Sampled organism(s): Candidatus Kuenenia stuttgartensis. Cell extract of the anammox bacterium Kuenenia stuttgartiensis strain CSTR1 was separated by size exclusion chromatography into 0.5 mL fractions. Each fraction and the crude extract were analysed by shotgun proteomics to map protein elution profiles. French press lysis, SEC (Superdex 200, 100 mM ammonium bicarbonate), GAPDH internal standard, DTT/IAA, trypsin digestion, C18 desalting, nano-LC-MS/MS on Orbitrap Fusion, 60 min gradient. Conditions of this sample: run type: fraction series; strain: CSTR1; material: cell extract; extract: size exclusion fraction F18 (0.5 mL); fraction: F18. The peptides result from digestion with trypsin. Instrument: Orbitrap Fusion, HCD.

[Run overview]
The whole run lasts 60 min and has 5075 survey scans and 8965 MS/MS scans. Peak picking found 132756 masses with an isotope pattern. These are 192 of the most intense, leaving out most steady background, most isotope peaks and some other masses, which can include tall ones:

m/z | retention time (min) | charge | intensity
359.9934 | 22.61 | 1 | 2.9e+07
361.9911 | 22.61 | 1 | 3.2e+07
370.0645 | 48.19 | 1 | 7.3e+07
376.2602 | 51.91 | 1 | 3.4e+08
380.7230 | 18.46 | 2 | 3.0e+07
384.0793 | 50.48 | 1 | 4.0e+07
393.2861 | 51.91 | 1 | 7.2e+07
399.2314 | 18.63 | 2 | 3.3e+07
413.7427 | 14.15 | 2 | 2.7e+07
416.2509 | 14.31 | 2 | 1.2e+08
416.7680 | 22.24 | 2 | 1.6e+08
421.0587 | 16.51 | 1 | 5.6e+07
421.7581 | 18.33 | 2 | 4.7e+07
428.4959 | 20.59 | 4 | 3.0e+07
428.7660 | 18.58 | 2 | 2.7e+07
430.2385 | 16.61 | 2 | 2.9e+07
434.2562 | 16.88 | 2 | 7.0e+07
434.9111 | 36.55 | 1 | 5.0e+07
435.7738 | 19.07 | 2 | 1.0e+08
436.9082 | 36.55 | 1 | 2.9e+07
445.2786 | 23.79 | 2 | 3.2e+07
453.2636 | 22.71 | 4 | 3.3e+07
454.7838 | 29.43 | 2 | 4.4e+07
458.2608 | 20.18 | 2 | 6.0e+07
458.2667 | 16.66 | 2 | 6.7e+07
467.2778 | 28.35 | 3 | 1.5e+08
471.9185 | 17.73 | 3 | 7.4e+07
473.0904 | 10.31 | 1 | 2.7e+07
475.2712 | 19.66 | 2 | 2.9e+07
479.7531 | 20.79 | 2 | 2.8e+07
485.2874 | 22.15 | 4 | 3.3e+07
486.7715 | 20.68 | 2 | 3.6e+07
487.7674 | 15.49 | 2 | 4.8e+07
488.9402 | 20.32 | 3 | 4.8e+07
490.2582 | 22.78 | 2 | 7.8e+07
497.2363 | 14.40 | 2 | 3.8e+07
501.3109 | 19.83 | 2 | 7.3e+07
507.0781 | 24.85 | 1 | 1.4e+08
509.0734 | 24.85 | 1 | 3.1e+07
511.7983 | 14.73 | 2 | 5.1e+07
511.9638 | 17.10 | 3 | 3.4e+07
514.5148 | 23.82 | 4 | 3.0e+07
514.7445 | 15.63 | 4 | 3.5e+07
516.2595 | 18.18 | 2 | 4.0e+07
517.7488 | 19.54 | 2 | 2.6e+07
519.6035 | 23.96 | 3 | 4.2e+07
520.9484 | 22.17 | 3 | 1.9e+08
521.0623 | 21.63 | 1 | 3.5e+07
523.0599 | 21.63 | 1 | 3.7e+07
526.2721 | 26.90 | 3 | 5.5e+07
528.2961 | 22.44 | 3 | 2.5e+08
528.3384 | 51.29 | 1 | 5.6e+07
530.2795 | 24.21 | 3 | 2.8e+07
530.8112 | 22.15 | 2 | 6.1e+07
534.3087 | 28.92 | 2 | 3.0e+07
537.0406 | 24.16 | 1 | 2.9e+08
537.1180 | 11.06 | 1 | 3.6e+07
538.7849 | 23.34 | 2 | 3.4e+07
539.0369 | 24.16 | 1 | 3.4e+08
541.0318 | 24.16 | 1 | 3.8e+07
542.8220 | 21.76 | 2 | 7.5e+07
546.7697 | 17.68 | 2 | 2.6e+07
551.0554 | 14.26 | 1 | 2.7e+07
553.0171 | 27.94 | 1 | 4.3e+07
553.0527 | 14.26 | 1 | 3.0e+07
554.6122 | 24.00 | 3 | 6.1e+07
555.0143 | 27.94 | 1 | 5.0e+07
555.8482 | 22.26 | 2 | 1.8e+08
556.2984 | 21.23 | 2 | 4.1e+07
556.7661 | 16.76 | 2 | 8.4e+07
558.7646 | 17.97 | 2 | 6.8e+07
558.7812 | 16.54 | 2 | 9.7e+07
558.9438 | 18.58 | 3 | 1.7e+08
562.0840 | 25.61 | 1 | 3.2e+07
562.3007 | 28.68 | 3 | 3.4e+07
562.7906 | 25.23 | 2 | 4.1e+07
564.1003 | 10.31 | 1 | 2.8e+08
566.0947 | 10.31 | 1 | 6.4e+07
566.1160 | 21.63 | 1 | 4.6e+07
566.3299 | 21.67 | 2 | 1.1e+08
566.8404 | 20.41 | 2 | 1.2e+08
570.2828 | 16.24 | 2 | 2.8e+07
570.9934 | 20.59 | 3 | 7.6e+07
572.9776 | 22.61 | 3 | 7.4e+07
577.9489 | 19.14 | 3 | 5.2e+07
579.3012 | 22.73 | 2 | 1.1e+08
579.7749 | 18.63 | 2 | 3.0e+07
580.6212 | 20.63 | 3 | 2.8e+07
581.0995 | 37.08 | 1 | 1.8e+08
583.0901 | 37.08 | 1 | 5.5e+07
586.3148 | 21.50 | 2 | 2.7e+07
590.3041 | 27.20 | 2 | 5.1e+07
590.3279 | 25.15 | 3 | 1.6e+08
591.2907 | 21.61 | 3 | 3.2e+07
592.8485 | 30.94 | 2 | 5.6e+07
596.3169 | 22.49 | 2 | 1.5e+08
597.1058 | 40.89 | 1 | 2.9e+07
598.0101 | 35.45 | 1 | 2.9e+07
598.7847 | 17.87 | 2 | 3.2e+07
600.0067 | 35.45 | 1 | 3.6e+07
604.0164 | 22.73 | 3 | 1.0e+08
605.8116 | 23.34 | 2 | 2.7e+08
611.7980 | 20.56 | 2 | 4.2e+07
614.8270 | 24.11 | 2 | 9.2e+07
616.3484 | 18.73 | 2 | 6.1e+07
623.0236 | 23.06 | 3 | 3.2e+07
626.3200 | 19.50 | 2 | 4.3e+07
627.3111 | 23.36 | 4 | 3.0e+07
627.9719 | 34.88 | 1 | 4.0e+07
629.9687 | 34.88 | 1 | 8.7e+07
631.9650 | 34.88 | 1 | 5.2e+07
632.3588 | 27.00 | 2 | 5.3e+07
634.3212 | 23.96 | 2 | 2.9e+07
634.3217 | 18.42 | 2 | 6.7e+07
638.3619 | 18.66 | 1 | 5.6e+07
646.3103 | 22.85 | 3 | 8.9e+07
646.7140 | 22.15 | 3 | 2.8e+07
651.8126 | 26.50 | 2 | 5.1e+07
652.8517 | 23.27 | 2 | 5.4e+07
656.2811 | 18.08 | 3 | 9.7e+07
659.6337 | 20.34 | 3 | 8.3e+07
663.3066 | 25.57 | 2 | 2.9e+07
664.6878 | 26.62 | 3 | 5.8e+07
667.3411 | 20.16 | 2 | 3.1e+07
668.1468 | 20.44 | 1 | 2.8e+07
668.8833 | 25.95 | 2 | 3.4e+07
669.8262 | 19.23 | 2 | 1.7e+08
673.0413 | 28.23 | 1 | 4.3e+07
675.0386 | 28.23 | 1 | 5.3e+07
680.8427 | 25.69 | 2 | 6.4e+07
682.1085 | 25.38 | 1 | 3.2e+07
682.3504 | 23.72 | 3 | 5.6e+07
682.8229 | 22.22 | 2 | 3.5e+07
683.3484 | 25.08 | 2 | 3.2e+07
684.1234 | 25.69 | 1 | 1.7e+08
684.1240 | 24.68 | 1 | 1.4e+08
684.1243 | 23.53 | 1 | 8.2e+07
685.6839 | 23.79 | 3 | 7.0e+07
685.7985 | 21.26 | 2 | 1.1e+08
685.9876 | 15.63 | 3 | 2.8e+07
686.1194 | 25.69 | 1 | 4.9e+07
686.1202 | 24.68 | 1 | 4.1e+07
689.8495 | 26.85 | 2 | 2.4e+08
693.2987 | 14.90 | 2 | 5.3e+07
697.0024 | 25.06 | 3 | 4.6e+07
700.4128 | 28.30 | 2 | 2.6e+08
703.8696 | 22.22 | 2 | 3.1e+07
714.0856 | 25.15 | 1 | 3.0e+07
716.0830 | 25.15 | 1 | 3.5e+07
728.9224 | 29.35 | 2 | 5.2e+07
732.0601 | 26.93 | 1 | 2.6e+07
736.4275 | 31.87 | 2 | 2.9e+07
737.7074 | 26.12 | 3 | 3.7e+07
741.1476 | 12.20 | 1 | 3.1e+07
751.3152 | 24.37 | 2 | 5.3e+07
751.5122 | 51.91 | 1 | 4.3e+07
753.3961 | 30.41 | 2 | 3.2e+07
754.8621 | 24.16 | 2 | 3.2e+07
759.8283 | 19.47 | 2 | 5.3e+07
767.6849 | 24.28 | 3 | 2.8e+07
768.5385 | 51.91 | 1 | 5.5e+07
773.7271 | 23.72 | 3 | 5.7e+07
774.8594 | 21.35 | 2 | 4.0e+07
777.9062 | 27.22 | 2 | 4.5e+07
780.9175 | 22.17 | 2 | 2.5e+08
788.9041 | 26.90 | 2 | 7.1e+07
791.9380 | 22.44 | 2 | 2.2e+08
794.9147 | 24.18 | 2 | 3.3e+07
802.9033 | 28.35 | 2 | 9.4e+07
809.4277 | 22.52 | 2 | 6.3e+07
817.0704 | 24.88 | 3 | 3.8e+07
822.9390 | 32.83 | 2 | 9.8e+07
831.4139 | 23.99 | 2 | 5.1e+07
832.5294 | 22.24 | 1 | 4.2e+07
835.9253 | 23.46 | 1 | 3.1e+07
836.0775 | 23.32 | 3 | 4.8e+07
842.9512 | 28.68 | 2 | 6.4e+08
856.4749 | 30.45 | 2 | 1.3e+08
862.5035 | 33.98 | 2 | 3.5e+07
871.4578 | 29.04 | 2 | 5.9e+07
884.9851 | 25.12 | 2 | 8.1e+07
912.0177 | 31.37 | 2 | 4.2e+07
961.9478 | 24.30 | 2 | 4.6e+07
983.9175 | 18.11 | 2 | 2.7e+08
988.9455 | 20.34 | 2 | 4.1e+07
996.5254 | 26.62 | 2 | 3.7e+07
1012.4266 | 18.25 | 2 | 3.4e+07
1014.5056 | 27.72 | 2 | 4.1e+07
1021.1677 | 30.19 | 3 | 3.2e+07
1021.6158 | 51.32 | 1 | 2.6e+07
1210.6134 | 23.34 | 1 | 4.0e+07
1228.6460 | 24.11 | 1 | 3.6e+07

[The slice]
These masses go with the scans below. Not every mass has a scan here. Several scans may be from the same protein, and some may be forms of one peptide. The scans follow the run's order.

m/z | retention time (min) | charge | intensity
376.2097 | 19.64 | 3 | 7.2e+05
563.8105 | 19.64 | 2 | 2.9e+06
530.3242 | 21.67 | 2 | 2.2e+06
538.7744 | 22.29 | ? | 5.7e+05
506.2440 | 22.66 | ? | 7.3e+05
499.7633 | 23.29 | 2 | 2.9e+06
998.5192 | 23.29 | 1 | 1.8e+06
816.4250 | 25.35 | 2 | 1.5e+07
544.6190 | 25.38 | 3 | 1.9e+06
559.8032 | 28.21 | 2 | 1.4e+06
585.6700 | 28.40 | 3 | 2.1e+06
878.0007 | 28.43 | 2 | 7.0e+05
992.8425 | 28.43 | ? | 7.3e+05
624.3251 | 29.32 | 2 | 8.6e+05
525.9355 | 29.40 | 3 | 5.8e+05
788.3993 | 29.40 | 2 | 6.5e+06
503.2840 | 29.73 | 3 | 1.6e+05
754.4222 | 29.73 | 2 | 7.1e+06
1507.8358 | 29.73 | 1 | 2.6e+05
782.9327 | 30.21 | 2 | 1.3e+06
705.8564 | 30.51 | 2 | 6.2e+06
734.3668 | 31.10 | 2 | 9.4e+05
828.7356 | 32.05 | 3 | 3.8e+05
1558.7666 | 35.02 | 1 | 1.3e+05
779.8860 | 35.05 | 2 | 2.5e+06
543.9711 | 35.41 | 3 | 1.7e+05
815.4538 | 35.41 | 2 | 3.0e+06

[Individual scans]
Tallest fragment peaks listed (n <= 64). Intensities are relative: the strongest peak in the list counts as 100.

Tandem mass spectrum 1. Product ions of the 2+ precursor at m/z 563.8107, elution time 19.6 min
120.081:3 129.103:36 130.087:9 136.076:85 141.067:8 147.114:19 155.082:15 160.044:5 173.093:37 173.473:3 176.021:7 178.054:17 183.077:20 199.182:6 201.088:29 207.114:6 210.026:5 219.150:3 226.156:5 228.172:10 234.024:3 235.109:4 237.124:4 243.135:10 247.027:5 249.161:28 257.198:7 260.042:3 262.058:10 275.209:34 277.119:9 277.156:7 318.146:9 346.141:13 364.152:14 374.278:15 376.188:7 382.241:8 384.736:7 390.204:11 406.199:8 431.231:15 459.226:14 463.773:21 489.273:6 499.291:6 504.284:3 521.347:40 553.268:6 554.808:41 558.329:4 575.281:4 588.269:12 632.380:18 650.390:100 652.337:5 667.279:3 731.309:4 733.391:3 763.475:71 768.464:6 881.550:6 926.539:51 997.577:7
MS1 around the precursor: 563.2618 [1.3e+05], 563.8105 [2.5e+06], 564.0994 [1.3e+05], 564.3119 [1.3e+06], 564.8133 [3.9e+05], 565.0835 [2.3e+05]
Candidates:
  EAYIEFVKK (99%)
Protein: Asl1-like glycosyl hydrolase catalytic domain-containing protein (KsCSTR_38890, Q1PUP1, Kuenenia stuttgartiensis)
Peak annotations: y1 = 147.11; y2 = 275.21; y3 = 374.28; y4 = 521.35; y5 = 650.39; y6 = 763.48; y6++ = 382.24; y7 = 926.54; y7++ = 463.77; y8 = 997.58; y8++ = 499.29; b2 = 201.09; b3 = 364.15; y1-H2O = 129.10; y1-NH3 = 130.09; y2-H2O = 257.20; y5-H2O = 632.38; b2-H2O = 183.08; b3-H2O = 346.14; b4-H2O = 459.23; b5-H2O = 588.27; a2 = 173.09; precursor-H2O++ = 554.81; internal AY-CO = 207.11; internal VK = 228.17; internal AY = 235.11; internal IE = 243.14; internal YI-CO = 249.16; internal EF = 277.12; internal YI = 277.16; internal EFV = 376.19; internal IEF = 390.20; internal YIE = 406.20; internal IEFV = 489.27; internal EFVK = 504.28; internal YIEF = 553.27; Imm-F = 120.08; Imm-Y = 136.08

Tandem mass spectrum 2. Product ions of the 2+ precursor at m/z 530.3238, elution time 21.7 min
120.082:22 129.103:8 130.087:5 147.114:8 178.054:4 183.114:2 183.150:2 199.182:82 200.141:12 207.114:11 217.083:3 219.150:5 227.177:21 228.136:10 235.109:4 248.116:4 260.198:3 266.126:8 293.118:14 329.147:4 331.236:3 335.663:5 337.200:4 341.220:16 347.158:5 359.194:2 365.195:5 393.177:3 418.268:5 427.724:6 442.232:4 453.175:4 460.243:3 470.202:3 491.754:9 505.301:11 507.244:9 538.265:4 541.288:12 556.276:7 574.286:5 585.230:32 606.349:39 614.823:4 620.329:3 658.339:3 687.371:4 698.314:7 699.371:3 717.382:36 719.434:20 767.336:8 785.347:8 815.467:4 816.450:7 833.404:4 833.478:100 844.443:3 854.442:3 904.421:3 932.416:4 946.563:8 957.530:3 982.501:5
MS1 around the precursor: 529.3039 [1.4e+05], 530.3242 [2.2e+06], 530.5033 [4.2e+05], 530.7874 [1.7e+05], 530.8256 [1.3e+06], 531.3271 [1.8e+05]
Candidates:
  LINITSSAIK (99%)
Protein: Asl1-like glycosyl hydrolase catalytic domain-containing protein (KsCSTR_38890, Q1PUP1, Kuenenia stuttgartiensis)
Peak annotations: y1 = 147.11; y2 = 260.20; y3 = 331.24; y4 = 418.27; y5 = 505.30; y6 = 606.35; y7 = 719.43; y8 = 833.48; y9 = 946.56; b2 = 227.18; b3 = 341.22; y1-H2O = 129.10; y1-NH3 = 130.09; y8-H2O = 815.47; y8-NH3 = 816.45; a2 = 199.18; internal IN-CO = 200.14; internal IN = 228.14; internal TSSA = 347.16; internal SSAI = 359.19

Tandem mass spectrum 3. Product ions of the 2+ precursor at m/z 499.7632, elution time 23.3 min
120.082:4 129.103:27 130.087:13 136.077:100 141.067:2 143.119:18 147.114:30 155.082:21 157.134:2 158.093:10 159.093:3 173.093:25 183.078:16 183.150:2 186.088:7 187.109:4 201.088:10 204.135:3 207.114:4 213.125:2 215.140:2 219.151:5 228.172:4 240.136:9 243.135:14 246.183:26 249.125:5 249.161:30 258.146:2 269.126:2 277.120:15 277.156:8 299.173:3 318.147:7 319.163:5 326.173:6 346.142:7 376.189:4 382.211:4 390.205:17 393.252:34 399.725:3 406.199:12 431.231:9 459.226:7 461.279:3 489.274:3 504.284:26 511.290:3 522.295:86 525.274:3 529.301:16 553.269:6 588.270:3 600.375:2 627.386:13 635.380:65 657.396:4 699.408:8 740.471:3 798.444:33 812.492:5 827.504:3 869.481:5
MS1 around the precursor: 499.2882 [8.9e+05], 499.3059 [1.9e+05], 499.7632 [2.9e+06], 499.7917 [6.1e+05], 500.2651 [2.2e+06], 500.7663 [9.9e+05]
Against scan 1, this peptide measures about 128.10 Da lighter. Shared peaks include scan 1's b2 and y1. Shifted by that mass: scan 1's y3 to 246.18 (y2 here), y4 to 393.25 (y3 here), y5 to 522.30 (y4 here), y6 to 635.38 (y5 here), y7 to 798.44 (y6 here).
Candidates:
  EAYIEFVK (99%)
Protein: Asl1-like glycosyl hydrolase catalytic domain-containing protein (KsCSTR_38890, Q1PUP1, Kuenenia stuttgartiensis)
Peak annotations: y1 = 147.11; y2 = 246.18; y3 = 393.25; y4 = 522.30; y5 = 635.38; y6 = 798.44; y6++ = 399.73; y7 = 869.48; b2 = 201.09; y1-H2O = 129.10; y1-NH3 = 130.09; y2-H2O = 228.17; y4-H2O = 504.28; b2-H2O = 183.08; b3-H2O = 346.14; b4-H2O = 459.23; b5-H2O = 588.27; a2 = 173.09; internal IE-CO = 215.14; internal IE = 243.14; internal EF-CO = 249.13; internal YI-CO = 249.16; internal EF = 277.12; internal YI = 277.16; internal EFV = 376.19; internal IEF = 390.21; internal YIE = 406.20; internal IEFV = 489.27; internal YIEF = 553.27; Imm-F = 120.08; Imm-Y = 136.08

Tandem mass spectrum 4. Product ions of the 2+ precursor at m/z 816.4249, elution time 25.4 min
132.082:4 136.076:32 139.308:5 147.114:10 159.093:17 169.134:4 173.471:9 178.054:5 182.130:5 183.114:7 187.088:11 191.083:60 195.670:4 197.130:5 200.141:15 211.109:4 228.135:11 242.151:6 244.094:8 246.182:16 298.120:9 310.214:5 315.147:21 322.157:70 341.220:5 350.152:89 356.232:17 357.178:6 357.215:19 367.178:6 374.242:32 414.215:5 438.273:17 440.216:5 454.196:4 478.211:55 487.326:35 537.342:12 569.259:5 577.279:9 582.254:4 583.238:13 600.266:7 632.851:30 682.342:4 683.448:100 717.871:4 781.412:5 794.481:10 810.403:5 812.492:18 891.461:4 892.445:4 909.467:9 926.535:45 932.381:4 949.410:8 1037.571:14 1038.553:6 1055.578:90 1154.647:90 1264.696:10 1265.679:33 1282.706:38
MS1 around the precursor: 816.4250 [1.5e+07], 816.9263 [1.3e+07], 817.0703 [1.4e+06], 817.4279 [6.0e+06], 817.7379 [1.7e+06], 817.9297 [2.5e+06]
Candidates:
  YWQVENEPVIQVK (99%)
Protein: Asl1-like glycosyl hydrolase catalytic domain-containing protein (KsCSTR_38890, Q1PUP1, Kuenenia stuttgartiensis)
Peak annotations: y1 = 147.11; y2 = 246.18; y3 = 374.24; y4 = 487.33; y6 = 683.45; y7 = 812.49; y8 = 926.54; y9 = 1055.58; y10 = 1154.65; y11 = 1282.71; b2 = 350.15; b3 = 478.21; b4 = 577.28; b7 = 949.41; y3-H2O = 356.23; y3-NH3 = 357.22; y7-H2O = 794.48; y9-H2O = 1037.57; y9-NH3 = 1038.55; y11-H2O = 1264.70; y11-NH3 = 1265.68; y11-H2O++ = 632.85; b7-NH3 = 932.38; a2 = 322.16; internal PV-CO = 169.13; internal PV = 197.13; internal QV-CO = 200.14; internal QV = 228.14; internal IQ = 242.15; internal EN = 244.09; internal PVI = 310.21; internal WQ = 315.15; internal VIQ = 341.22; internal QVE = 357.18; internal WQV = 414.22; internal PVIQ = 438.27; internal NEPV = 440.22; internal PVIQV = 537.34; Imm-Y = 136.08; Imm-W = 159.09

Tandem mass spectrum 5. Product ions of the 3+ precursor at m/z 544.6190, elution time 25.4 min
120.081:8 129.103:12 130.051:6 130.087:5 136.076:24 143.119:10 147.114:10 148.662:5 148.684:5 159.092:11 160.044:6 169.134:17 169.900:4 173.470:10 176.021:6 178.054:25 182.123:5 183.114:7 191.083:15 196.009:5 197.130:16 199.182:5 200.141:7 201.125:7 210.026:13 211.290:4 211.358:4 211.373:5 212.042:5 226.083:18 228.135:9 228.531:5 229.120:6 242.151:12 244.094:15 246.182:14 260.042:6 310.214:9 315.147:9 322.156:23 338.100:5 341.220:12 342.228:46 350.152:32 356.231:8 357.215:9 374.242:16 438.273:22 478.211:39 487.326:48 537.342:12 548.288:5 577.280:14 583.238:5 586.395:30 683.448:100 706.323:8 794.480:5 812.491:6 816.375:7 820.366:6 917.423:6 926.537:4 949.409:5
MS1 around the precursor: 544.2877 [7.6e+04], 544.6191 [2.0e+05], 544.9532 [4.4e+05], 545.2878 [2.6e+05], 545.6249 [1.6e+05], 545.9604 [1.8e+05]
The same neutral mass as scan 4, at another charge and at about the same time. Recurring here: that scan's b7, y1, y2, y3, y4, y6, y7 and y8.
Candidates:
  YWQVENEPVIQVK (99%)
Protein: Asl1-like glycosyl hydrolase catalytic domain-containing protein (KsCSTR_38890, Q1PUP1, Kuenenia stuttgartiensis)
Peak annotations: y1 = 147.11; y2 = 246.18; y3 = 374.24; y4 = 487.33; y5 = 586.40; y6 = 683.45; y6++ = 342.23; y7 = 812.49; y8 = 926.54; b2 = 350.15; b3 = 478.21; b4 = 577.28; b5 = 706.32; b6 = 820.37; b7 = 949.41; y1-H2O = 129.10; y1-NH3 = 130.09; y3-H2O = 356.23; y3-NH3 = 357.22; y7-H2O = 794.48; a2 = 322.16; internal PV-CO = 169.13; internal PV = 197.13; internal QV-CO = 200.14; internal VE-CO = 201.13; internal EN-H2O = 226.08; internal QV = 228.14; internal VE = 229.12; internal IQ = 242.15; internal EN = 244.09; internal PVI = 310.21; internal WQ = 315.15; internal VIQ = 341.22; internal PVIQ = 438.27; internal PVIQV = 537.34; Imm-Y = 136.08; Imm-W = 159.09

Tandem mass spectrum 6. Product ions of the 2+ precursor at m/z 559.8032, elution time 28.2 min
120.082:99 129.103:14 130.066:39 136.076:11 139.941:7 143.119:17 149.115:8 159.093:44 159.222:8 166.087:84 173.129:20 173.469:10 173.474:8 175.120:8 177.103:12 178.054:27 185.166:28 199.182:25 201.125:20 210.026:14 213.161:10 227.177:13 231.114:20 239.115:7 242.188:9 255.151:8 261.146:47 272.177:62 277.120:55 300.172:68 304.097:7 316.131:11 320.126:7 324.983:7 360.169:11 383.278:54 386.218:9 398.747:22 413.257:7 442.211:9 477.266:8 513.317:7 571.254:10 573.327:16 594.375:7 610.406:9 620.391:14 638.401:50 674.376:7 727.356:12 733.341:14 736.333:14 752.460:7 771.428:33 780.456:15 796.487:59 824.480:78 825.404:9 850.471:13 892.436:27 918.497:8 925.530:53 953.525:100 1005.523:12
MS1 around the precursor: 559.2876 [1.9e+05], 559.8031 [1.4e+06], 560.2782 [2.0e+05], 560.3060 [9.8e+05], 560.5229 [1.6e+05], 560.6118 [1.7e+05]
Candidates:
  LLRPGTWEF (99%)
Protein: Asl1-like glycosyl hydrolase catalytic domain-containing protein (KsCSTR_38890, Q1PUP1, Kuenenia stuttgartiensis)
Peak annotations: y1 = 166.09; y6 = 736.33; y7 = 892.44; y8 = 1005.52; b2 = 227.18; b3 = 383.28; b6 = 638.40; b7 = 824.48; b8 = 953.53; b8++ = 477.27; y2-H2O = 277.12; b6-H2O = 620.39; a2 = 199.18; a6 = 610.41; a7 = 796.49; a8 = 925.53; internal WE = 316.13; internal PGTW = 442.21; internal PGTWE = 571.25; Imm-F = 120.08; Imm-W = 159.09

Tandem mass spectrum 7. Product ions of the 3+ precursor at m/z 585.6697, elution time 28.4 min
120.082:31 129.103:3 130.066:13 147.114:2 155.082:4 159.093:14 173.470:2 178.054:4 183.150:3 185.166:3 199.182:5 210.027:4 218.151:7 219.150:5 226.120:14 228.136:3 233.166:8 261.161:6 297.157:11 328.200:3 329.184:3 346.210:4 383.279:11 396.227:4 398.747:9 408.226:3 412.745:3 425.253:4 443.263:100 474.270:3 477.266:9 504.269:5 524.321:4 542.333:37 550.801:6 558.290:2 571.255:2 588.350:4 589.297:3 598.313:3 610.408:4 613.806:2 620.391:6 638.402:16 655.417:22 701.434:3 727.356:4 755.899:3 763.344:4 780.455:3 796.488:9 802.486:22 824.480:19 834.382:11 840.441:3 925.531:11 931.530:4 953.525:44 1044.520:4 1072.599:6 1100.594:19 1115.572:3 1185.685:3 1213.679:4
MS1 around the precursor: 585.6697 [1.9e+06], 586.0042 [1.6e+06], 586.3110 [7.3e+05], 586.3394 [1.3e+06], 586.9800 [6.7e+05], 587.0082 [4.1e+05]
Against scan 6, the neutral mass is about 636.40 Da heavier. Shared peaks include that scan's b3, b6, b7, b8 and b8++. Shifted by that mass: scan 6's y1 to 802.49 (y7 here).
Candidates:
  LLRPGTWEFIVPQAK (99%)
Protein: Asl1-like glycosyl hydrolase catalytic domain-containing protein (KsCSTR_38890, Q1PUP1, Kuenenia stuttgartiensis)
Peak annotations: y1 = 147.11; y2 = 218.15; y3 = 346.21; y4 = 443.26; y5 = 542.33; y6 = 655.42; y7 = 802.49; y8 = 931.53; b3 = 383.28; b6 = 638.40; b7 = 824.48; b7++ = 412.75; b8 = 953.53; b8++ = 477.27; b9 = 1100.59; b9++ = 550.80; b10 = 1213.68; y1-H2O = 129.10; y3-H2O = 328.20; y3-NH3 = 329.18; y4-H2O = 425.25; b6-H2O = 620.39; a2 = 199.18; a6 = 610.41; a7 = 796.49; a8 = 925.53; a9 = 1072.60; a10 = 1185.69; internal PG = 155.08; internal PQ = 226.12; internal FI-CO = 233.17; internal FI = 261.16; internal PQA = 297.16; internal VPQA = 396.23; internal PGTWE = 571.26; Imm-F = 120.08; Imm-W = 159.09

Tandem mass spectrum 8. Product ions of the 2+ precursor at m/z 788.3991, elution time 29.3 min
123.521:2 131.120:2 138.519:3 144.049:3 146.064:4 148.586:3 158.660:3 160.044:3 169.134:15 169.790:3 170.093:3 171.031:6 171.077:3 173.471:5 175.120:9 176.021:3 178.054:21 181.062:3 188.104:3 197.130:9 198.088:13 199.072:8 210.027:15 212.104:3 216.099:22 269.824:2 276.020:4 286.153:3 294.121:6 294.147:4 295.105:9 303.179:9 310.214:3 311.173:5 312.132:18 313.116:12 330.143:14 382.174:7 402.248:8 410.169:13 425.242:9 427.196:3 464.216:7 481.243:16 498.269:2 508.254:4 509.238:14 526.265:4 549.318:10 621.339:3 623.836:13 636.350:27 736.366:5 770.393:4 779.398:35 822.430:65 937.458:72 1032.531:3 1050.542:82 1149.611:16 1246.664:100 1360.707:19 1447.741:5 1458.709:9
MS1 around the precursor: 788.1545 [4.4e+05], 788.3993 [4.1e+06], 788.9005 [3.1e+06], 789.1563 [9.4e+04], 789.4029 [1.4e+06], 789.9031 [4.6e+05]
Candidates:
  QSNPVLDWSFVQR (99%)
Protein: Asl1-like glycosyl hydrolase catalytic domain-containing protein (KsCSTR_38890, Q1PUP1, Kuenenia stuttgartiensis)
Peak annotations: y1 = 175.12; y2 = 303.18; y3 = 402.25; y4 = 549.32; y5 = 636.35; y6 = 822.43; y7 = 937.46; y8 = 1050.54; y9 = 1149.61; y10 = 1246.66; y10++ = 623.84; y11 = 1360.71; y12 = 1447.74; b2 = 216.10; b3 = 330.14; b4 = 427.20; b5 = 526.27; y2-NH3 = 286.15; y8-H2O = 1032.53; b2-H2O = 198.09; b2-NH3 = 199.07; b3-H2O = 312.13; b3-NH3 = 313.12; b4-NH3 = 410.17; b5-H2O = 508.25; b5-NH3 = 509.24; b6-H2O = 621.34; b7-H2O = 736.37; a2 = 188.10; a5 = 498.27; precursor-H2O++ = 779.40; internal PV-CO = 169.13; internal PV = 197.13; internal NP = 212.10; internal PVL = 310.21; internal NPV = 311.17; internal PVLD = 425.24

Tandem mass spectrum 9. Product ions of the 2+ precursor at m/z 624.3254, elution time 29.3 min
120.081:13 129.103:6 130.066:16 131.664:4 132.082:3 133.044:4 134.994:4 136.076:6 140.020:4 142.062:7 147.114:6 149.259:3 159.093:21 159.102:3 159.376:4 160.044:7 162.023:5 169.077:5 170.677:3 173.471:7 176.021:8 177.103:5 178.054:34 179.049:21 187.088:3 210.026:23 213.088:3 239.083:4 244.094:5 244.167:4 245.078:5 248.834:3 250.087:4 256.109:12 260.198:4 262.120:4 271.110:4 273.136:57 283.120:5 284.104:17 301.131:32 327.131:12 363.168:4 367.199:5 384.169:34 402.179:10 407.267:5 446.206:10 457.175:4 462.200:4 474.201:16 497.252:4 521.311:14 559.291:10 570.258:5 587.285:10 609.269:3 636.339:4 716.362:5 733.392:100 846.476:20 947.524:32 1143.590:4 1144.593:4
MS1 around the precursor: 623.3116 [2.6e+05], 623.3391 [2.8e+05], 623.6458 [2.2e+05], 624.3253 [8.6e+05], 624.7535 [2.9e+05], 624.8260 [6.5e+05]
Candidates:
  NWTIPDNFLK (99%)
Protein: Asl1-like glycosyl hydrolase catalytic domain-containing protein (KsCSTR_38890, Q1PUP1, Kuenenia stuttgartiensis)
Peak annotations: y1 = 147.11; y2 = 260.20; y3 = 407.27; y4 = 521.31; y5 = 636.34; y6 = 733.39; y6++ = 367.20; y7 = 846.48; y8 = 947.52; b2 = 301.13; b3 = 402.18; y1-H2O = 129.10; y6-NH3 = 716.36; b2-H2O = 283.12; b2-NH3 = 284.10; b3-H2O = 384.17; b4-H2O = 497.25; a2 = 273.14; internal PD = 213.09; internal NF = 262.12; internal PDN = 327.13; internal PDNF = 474.20; internal PDNFL = 587.29; Imm-F = 120.08; Imm-W = 159.09

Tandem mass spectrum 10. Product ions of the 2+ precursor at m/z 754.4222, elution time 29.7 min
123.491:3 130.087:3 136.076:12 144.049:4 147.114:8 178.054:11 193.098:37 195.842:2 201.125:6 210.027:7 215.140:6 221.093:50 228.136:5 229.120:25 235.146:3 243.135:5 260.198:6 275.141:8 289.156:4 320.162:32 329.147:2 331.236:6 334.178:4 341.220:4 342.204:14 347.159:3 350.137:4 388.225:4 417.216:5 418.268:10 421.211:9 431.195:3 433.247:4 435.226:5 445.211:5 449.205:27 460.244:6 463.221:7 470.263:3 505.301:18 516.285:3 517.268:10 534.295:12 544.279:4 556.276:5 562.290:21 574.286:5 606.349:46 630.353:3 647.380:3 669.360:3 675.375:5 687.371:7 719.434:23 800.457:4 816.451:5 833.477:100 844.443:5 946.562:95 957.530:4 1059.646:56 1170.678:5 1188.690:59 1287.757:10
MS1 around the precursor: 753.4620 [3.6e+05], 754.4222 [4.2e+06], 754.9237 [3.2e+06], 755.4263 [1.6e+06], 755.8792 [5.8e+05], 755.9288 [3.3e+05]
Against scan 2, the neutral mass is about 448.20 Da heavier. Recurring here: scan 2's y2, y3, y4, y5, y6, y7, y8 and y9. Shifted by that mass: that scan's b2 to 675.38 (b6 here).
Candidates:
  GYVELINITSSAIK (99%)
Protein: Asl1-like glycosyl hydrolase catalytic domain-containing protein (KsCSTR_38890, Q1PUP1, Kuenenia stuttgartiensis)
Peak annotations: y1 = 147.11; y2 = 260.20; y3 = 331.24; y4 = 418.27; y5 = 505.30; y6 = 606.35; y7 = 719.43; y8 = 833.48; y9 = 946.56; y10 = 1059.65; y11 = 1188.69; y12 = 1287.76; b2 = 221.09; b3 = 320.16; b4 = 449.21; b5 = 562.29; b6 = 675.38; y1-NH3 = 130.09; y8-NH3 = 816.45; y11-H2O = 1170.68; b4-H2O = 431.20; b5-H2O = 544.28; a2 = 193.10; a4 = 421.21; a5 = 534.30; a6 = 647.38; internal VE-CO = 201.13; internal IT = 215.14; internal IN = 228.14; internal VE = 229.12; internal EL = 243.14; internal LIN = 341.22; internal VEL = 342.20; internal TSSA = 347.16; internal ELIN = 470.26; Imm-Y = 136.08

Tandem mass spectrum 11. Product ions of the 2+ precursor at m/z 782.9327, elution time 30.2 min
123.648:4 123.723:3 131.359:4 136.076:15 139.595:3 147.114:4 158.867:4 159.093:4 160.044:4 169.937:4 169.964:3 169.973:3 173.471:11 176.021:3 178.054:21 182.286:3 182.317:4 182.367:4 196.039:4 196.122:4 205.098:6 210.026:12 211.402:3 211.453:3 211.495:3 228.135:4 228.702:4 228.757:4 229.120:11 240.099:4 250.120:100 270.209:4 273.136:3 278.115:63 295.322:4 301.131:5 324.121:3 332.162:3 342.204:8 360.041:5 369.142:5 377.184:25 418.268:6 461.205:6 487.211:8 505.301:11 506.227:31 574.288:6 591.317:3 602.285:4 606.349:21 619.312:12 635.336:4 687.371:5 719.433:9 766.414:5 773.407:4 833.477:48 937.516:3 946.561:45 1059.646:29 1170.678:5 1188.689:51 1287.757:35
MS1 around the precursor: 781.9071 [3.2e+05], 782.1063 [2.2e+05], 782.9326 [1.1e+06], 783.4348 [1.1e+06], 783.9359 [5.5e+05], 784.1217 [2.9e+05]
Against scan 10, the neutral mass is about 57.02 Da heavier. The peaks in common include scan 10's y5, y6, y7, y8, y9, y10, y11 and y12. Shifted by that mass: scan 10's b2 to 278.12, b3 to 377.18, b4 to 506.23, b5 to 619.31.
Candidates:
  [Carbamidomethyl]-GYVELINITSSAIK (70%)
Protein: Asl1-like glycosyl hydrolase catalytic domain-containing protein (KsCSTR_38890, Q1PUP1, Kuenenia stuttgartiensis), if the peptide is right
Peak annotations: y1 = 147.11; y4 = 418.27; y5 = 505.30; y6 = 606.35; y7 = 719.43; y8 = 833.48; y9 = 946.56; y10 = 1059.65; y11 = 1188.69; y12 = 1287.76; b2 = 278.12; b3 = 377.18; b4 = 506.23; b5 = 619.31; y11-H2O = 1170.68; a2 = 250.12; a5 = 591.32; internal IN = 228.14; internal VE = 229.12; internal VEL = 342.20; Imm-Y = 136.08

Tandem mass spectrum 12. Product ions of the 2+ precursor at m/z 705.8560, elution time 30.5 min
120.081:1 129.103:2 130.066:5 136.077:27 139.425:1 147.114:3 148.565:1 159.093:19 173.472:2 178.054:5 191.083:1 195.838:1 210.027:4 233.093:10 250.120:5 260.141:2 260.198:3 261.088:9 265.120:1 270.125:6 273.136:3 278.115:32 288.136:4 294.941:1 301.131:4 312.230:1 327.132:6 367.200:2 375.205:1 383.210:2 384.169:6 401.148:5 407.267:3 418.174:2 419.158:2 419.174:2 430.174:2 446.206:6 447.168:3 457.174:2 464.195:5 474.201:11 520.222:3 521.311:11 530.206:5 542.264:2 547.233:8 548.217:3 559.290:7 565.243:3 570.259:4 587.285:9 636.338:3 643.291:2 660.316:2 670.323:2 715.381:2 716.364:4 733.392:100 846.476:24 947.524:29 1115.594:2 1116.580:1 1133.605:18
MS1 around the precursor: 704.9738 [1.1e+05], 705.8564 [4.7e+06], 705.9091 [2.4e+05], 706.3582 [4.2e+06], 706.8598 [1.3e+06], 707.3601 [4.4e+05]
Against scan 9, the neutral mass is about 163.06 Da heavier. Recurring here: scan 9's y2, y3, y4, y5, y6, y6++, y7 and y8. Shifted by that mass: scan 9's b2 to 464.20 (b3 here), b3 to 565.24 (b4 here).
Candidates:
  YNWTIPDNFLK (99%)
Protein: Asl1-like glycosyl hydrolase catalytic domain-containing protein (KsCSTR_38890, Q1PUP1, Kuenenia stuttgartiensis)
Peak annotations: y1 = 147.11; y2 = 260.20; y3 = 407.27; y4 = 521.31; y5 = 636.34; y6 = 733.39; y6++ = 367.20; y7 = 846.48; y8 = 947.52; y9 = 1133.61; b2 = 278.12; b3 = 464.20; b4 = 565.24; y1-H2O = 129.10; y6-H2O = 715.38; y6-NH3 = 716.36; y9-H2O = 1115.59; y9-NH3 = 1116.58; b2-NH3 = 261.09; b3-NH3 = 447.17; b4-H2O = 547.23; b4-NH3 = 548.22; b5-H2O = 660.32; a2 = 250.12; internal WT-CO = 260.14; internal WT-H2O = 270.13; internal NW-CO = 273.14; internal WT = 288.14; internal NW = 301.13; internal PDN = 327.13; internal NFL = 375.21; internal PDNF = 474.20; internal PDNFL = 587.29; Imm-F = 120.08; Imm-Y = 136.08; Imm-W = 159.09

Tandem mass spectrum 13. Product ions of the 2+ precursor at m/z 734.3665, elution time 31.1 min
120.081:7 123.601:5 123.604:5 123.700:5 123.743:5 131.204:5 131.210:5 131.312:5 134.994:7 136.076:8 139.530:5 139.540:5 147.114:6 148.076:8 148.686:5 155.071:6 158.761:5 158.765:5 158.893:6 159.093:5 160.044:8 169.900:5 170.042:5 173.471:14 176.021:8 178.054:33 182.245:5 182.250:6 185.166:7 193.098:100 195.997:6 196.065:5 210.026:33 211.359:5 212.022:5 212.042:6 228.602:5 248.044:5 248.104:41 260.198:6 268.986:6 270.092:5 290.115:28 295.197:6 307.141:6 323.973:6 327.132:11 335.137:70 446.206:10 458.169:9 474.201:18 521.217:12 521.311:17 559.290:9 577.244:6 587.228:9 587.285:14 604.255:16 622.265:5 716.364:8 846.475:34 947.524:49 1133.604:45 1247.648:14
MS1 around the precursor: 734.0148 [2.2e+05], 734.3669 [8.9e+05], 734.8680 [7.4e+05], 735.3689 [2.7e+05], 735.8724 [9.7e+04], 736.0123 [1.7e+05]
Compared with scan 12, this peptide measures about 57.02 Da heavier. Shared peaks include scan 12's y1, y2, y4, y7, y8 and y9. Shifted by that mass: scan 12's b2 to 335.14, b3 to 521.22, b4 to 622.27.
Candidates:
  [Carbamidomethyl]-YNWTIPDNFLK (85%)
Protein: Asl1-like glycosyl hydrolase catalytic domain-containing protein (KsCSTR_38890, Q1PUP1, Kuenenia stuttgartiensis)
Peak annotations: y1 = 147.11; y2 = 260.20; y4 = 521.31; y7 = 846.48; y8 = 947.52; y9 = 1133.60; y10 = 1247.65; b2 = 335.14; b3 = 521.22; b4 = 622.27; y6-NH3 = 716.36; b4-H2O = 604.26; a1 = 193.10; a2 = 307.14; internal PDN = 327.13; internal PDNF = 474.20; internal PDNFL = 587.29; Imm-F = 120.08; Imm-Y = 136.08; Imm-W = 159.09

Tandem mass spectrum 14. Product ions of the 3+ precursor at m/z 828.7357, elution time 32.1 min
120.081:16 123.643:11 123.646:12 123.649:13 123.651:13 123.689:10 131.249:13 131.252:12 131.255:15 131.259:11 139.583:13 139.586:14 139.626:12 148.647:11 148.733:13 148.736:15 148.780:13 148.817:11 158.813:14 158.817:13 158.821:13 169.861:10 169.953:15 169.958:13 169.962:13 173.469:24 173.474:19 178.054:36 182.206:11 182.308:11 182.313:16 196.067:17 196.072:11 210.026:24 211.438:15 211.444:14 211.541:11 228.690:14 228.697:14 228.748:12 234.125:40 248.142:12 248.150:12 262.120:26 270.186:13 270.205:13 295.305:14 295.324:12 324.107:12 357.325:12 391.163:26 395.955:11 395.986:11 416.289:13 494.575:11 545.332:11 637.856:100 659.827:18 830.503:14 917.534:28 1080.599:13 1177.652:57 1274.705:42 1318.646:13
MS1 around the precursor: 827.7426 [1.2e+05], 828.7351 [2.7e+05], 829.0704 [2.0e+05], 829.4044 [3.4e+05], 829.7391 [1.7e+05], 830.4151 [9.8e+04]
Candidates:
  NFEFDGITGDNPPYSTAIELGVK (90%)
Protein: Asl1-like glycosyl hydrolase catalytic domain-containing protein (KsCSTR_38890, Q1PUP1, Kuenenia stuttgartiensis)
Peak annotations: y4 = 416.29; y5 = 545.33; y8 = 830.50; y9 = 917.53; y10 = 1080.60; y11 = 1177.65; y12 = 1274.71; y12++ = 637.86; b2 = 262.12; b3 = 391.16; a2 = 234.13; Imm-F = 120.08

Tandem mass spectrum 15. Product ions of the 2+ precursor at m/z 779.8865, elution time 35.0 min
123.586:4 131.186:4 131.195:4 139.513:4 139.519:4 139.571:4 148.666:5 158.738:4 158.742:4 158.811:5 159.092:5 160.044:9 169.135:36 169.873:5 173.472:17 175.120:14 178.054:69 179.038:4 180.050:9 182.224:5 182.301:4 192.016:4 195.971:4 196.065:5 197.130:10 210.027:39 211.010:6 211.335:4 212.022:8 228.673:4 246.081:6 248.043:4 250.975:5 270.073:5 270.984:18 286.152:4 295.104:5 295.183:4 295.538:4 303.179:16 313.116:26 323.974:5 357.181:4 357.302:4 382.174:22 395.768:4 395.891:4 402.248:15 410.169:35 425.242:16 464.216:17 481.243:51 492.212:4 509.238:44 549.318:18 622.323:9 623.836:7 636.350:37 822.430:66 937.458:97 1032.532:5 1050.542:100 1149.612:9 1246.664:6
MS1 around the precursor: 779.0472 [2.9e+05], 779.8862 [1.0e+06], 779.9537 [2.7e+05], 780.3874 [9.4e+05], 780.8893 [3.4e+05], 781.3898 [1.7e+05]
Relative to scan 8, this peptide measures about 17.03 Da lighter. Recurring here: that scan's y4, y5, y6, y7, y8, y9, y10 and y10++. Shifted by that mass: scan 8's b3 to 313.12, b4 to 410.17, b5 to 509.24.
Candidates:
  [Gln->pyro-Glu]-QSNPVLDWSFVQR (99%)
Protein: Asl1-like glycosyl hydrolase catalytic domain-containing protein (KsCSTR_38890, Q1PUP1, Kuenenia stuttgartiensis)
Peak annotations: y1 = 175.12; y2 = 303.18; y3 = 402.25; y4 = 549.32; y5 = 636.35; y6 = 822.43; y7 = 937.46; y8 = 1050.54; y9 = 1149.61; y10 = 1246.66; y10++ = 623.84; b3 = 313.12; b4 = 410.17; b5 = 509.24; b6 = 622.32; y2-NH3 = 286.15; y8-H2O = 1032.53; b3-H2O = 295.10; b5-NH3 = 492.21; a4 = 382.17; a5 = 481.24; internal PV-CO = 169.14; internal PV = 197.13; internal PVLD = 425.24; Imm-W = 159.09

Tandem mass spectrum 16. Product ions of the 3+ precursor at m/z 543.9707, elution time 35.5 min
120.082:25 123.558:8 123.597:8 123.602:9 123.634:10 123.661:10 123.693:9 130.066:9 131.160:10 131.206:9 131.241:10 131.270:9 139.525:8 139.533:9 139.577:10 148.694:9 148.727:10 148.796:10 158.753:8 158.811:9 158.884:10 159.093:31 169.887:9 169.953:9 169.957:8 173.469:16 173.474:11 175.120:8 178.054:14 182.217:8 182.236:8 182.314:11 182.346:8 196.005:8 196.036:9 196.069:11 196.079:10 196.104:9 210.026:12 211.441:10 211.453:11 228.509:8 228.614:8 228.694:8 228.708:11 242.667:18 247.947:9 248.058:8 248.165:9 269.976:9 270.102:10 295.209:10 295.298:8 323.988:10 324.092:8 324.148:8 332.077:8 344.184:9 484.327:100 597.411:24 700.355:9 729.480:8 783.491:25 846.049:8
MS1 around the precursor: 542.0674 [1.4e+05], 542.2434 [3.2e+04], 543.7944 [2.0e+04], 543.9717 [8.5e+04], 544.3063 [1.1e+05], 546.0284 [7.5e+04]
Candidates:
  TEILNEFWLPVIR (99%)
Protein: Asl1-like glycosyl hydrolase catalytic domain-containing protein (KsCSTR_38890, Q1PUP1, Kuenenia stuttgartiensis)
Peak annotations: y1 = 175.12; y4 = 484.33; y4++ = 242.67; y5 = 597.41; y6 = 783.49; b3 = 344.18; b6 = 700.36; Imm-F = 120.08; Imm-W = 159.09

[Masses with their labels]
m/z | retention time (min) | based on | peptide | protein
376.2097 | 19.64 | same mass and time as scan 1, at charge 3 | EAYIEFVKK | Asl1-like glycosyl hydrolase catalytic domain-containing protein (Q1PUP1)
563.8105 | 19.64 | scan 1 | EAYIEFVKK | Asl1-like glycosyl hydrolase catalytic domain-containing protein (Q1PUP1)
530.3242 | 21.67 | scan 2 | LINITSSAIK | Asl1-like glycosyl hydrolase catalytic domain-containing protein (Q1PUP1)
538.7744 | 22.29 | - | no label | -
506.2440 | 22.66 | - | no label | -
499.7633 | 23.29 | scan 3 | EAYIEFVK | Asl1-like glycosyl hydrolase catalytic domain-containing protein (Q1PUP1)
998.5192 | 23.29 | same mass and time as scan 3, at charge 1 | EAYIEFVK | Asl1-like glycosyl hydrolase catalytic domain-containing protein (Q1PUP1)
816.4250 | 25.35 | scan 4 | YWQVENEPVIQVK | Asl1-like glycosyl hydrolase catalytic domain-containing protein (Q1PUP1)
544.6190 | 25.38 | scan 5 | YWQVENEPVIQVK | Asl1-like glycosyl hydrolase catalytic domain-containing protein (Q1PUP1)
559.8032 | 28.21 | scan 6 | LLRPGTWEF | Asl1-like glycosyl hydrolase catalytic domain-containing protein (Q1PUP1)
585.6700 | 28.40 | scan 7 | LLRPGTWEFIVPQAK | Asl1-like glycosyl hydrolase catalytic domain-containing protein (Q1PUP1)
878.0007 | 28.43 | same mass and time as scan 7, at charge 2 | LLRPGTWEFIVPQAK | Asl1-like glycosyl hydrolase catalytic domain-containing protein (Q1PUP1)
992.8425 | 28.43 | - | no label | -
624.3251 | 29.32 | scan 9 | NWTIPDNFLK | Asl1-like glycosyl hydrolase catalytic domain-containing protein (Q1PUP1)
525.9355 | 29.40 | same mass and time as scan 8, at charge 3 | QSNPVLDWSFVQR | Asl1-like glycosyl hydrolase catalytic domain-containing protein (Q1PUP1)
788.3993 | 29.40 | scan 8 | QSNPVLDWSFVQR | Asl1-like glycosyl hydrolase catalytic domain-containing protein (Q1PUP1)
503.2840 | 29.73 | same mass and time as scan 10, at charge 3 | GYVELINITSSAIK | Asl1-like glycosyl hydrolase catalytic domain-containing protein (Q1PUP1)
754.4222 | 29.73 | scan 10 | GYVELINITSSAIK | Asl1-like glycosyl hydrolase catalytic domain-containing protein (Q1PUP1)
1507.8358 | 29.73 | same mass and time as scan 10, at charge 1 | GYVELINITSSAIK | Asl1-like glycosyl hydrolase catalytic domain-containing protein (Q1PUP1)
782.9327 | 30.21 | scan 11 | [Carbamidomethyl]-GYVELINITSSAIK (uncertain) | Asl1-like glycosyl hydrolase catalytic domain-containing protein (Q1PUP1), if the peptide is right
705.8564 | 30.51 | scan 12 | YNWTIPDNFLK | Asl1-like glycosyl hydrolase catalytic domain-containing protein (Q1PUP1)
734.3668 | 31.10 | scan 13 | [Carbamidomethyl]-YNWTIPDNFLK | Asl1-like glycosyl hydrolase catalytic domain-containing protein (Q1PUP1)
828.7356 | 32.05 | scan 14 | NFEFDGITGDNPPYSTAIELGVK | Asl1-like glycosyl hydrolase catalytic domain-containing protein (Q1PUP1)
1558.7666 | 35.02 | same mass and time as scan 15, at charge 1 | [Gln->pyro-Glu]-QSNPVLDWSFVQR | Asl1-like glycosyl hydrolase catalytic domain-containing protein (Q1PUP1)
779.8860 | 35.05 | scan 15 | [Gln->pyro-Glu]-QSNPVLDWSFVQR | Asl1-like glycosyl hydrolase catalytic domain-containing protein (Q1PUP1)
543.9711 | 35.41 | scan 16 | TEILNEFWLPVIR | Asl1-like glycosyl hydrolase catalytic domain-containing protein (Q1PUP1)
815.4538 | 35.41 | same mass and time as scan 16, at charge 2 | TEILNEFWLPVIR | Asl1-like glycosyl hydrolase catalytic domain-containing protein (Q1PUP1)

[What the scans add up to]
- Scans 1, 2, 3, 4, 5, 6, 7, 8, 9, 10, 12, 13, 14, 15 and 16: 12 peptides of Asl1-like glycosyl hydrolase catalytic domain-containing protein (KsCSTR_38890, Q1PUP1, Kuenenia stuttgartiensis). These scans cover residues 65-87, 91-103, 113-123, 141-164, 186-198, 261-274 and 296-308 of its 757 residues. Scan 11 may belong here too.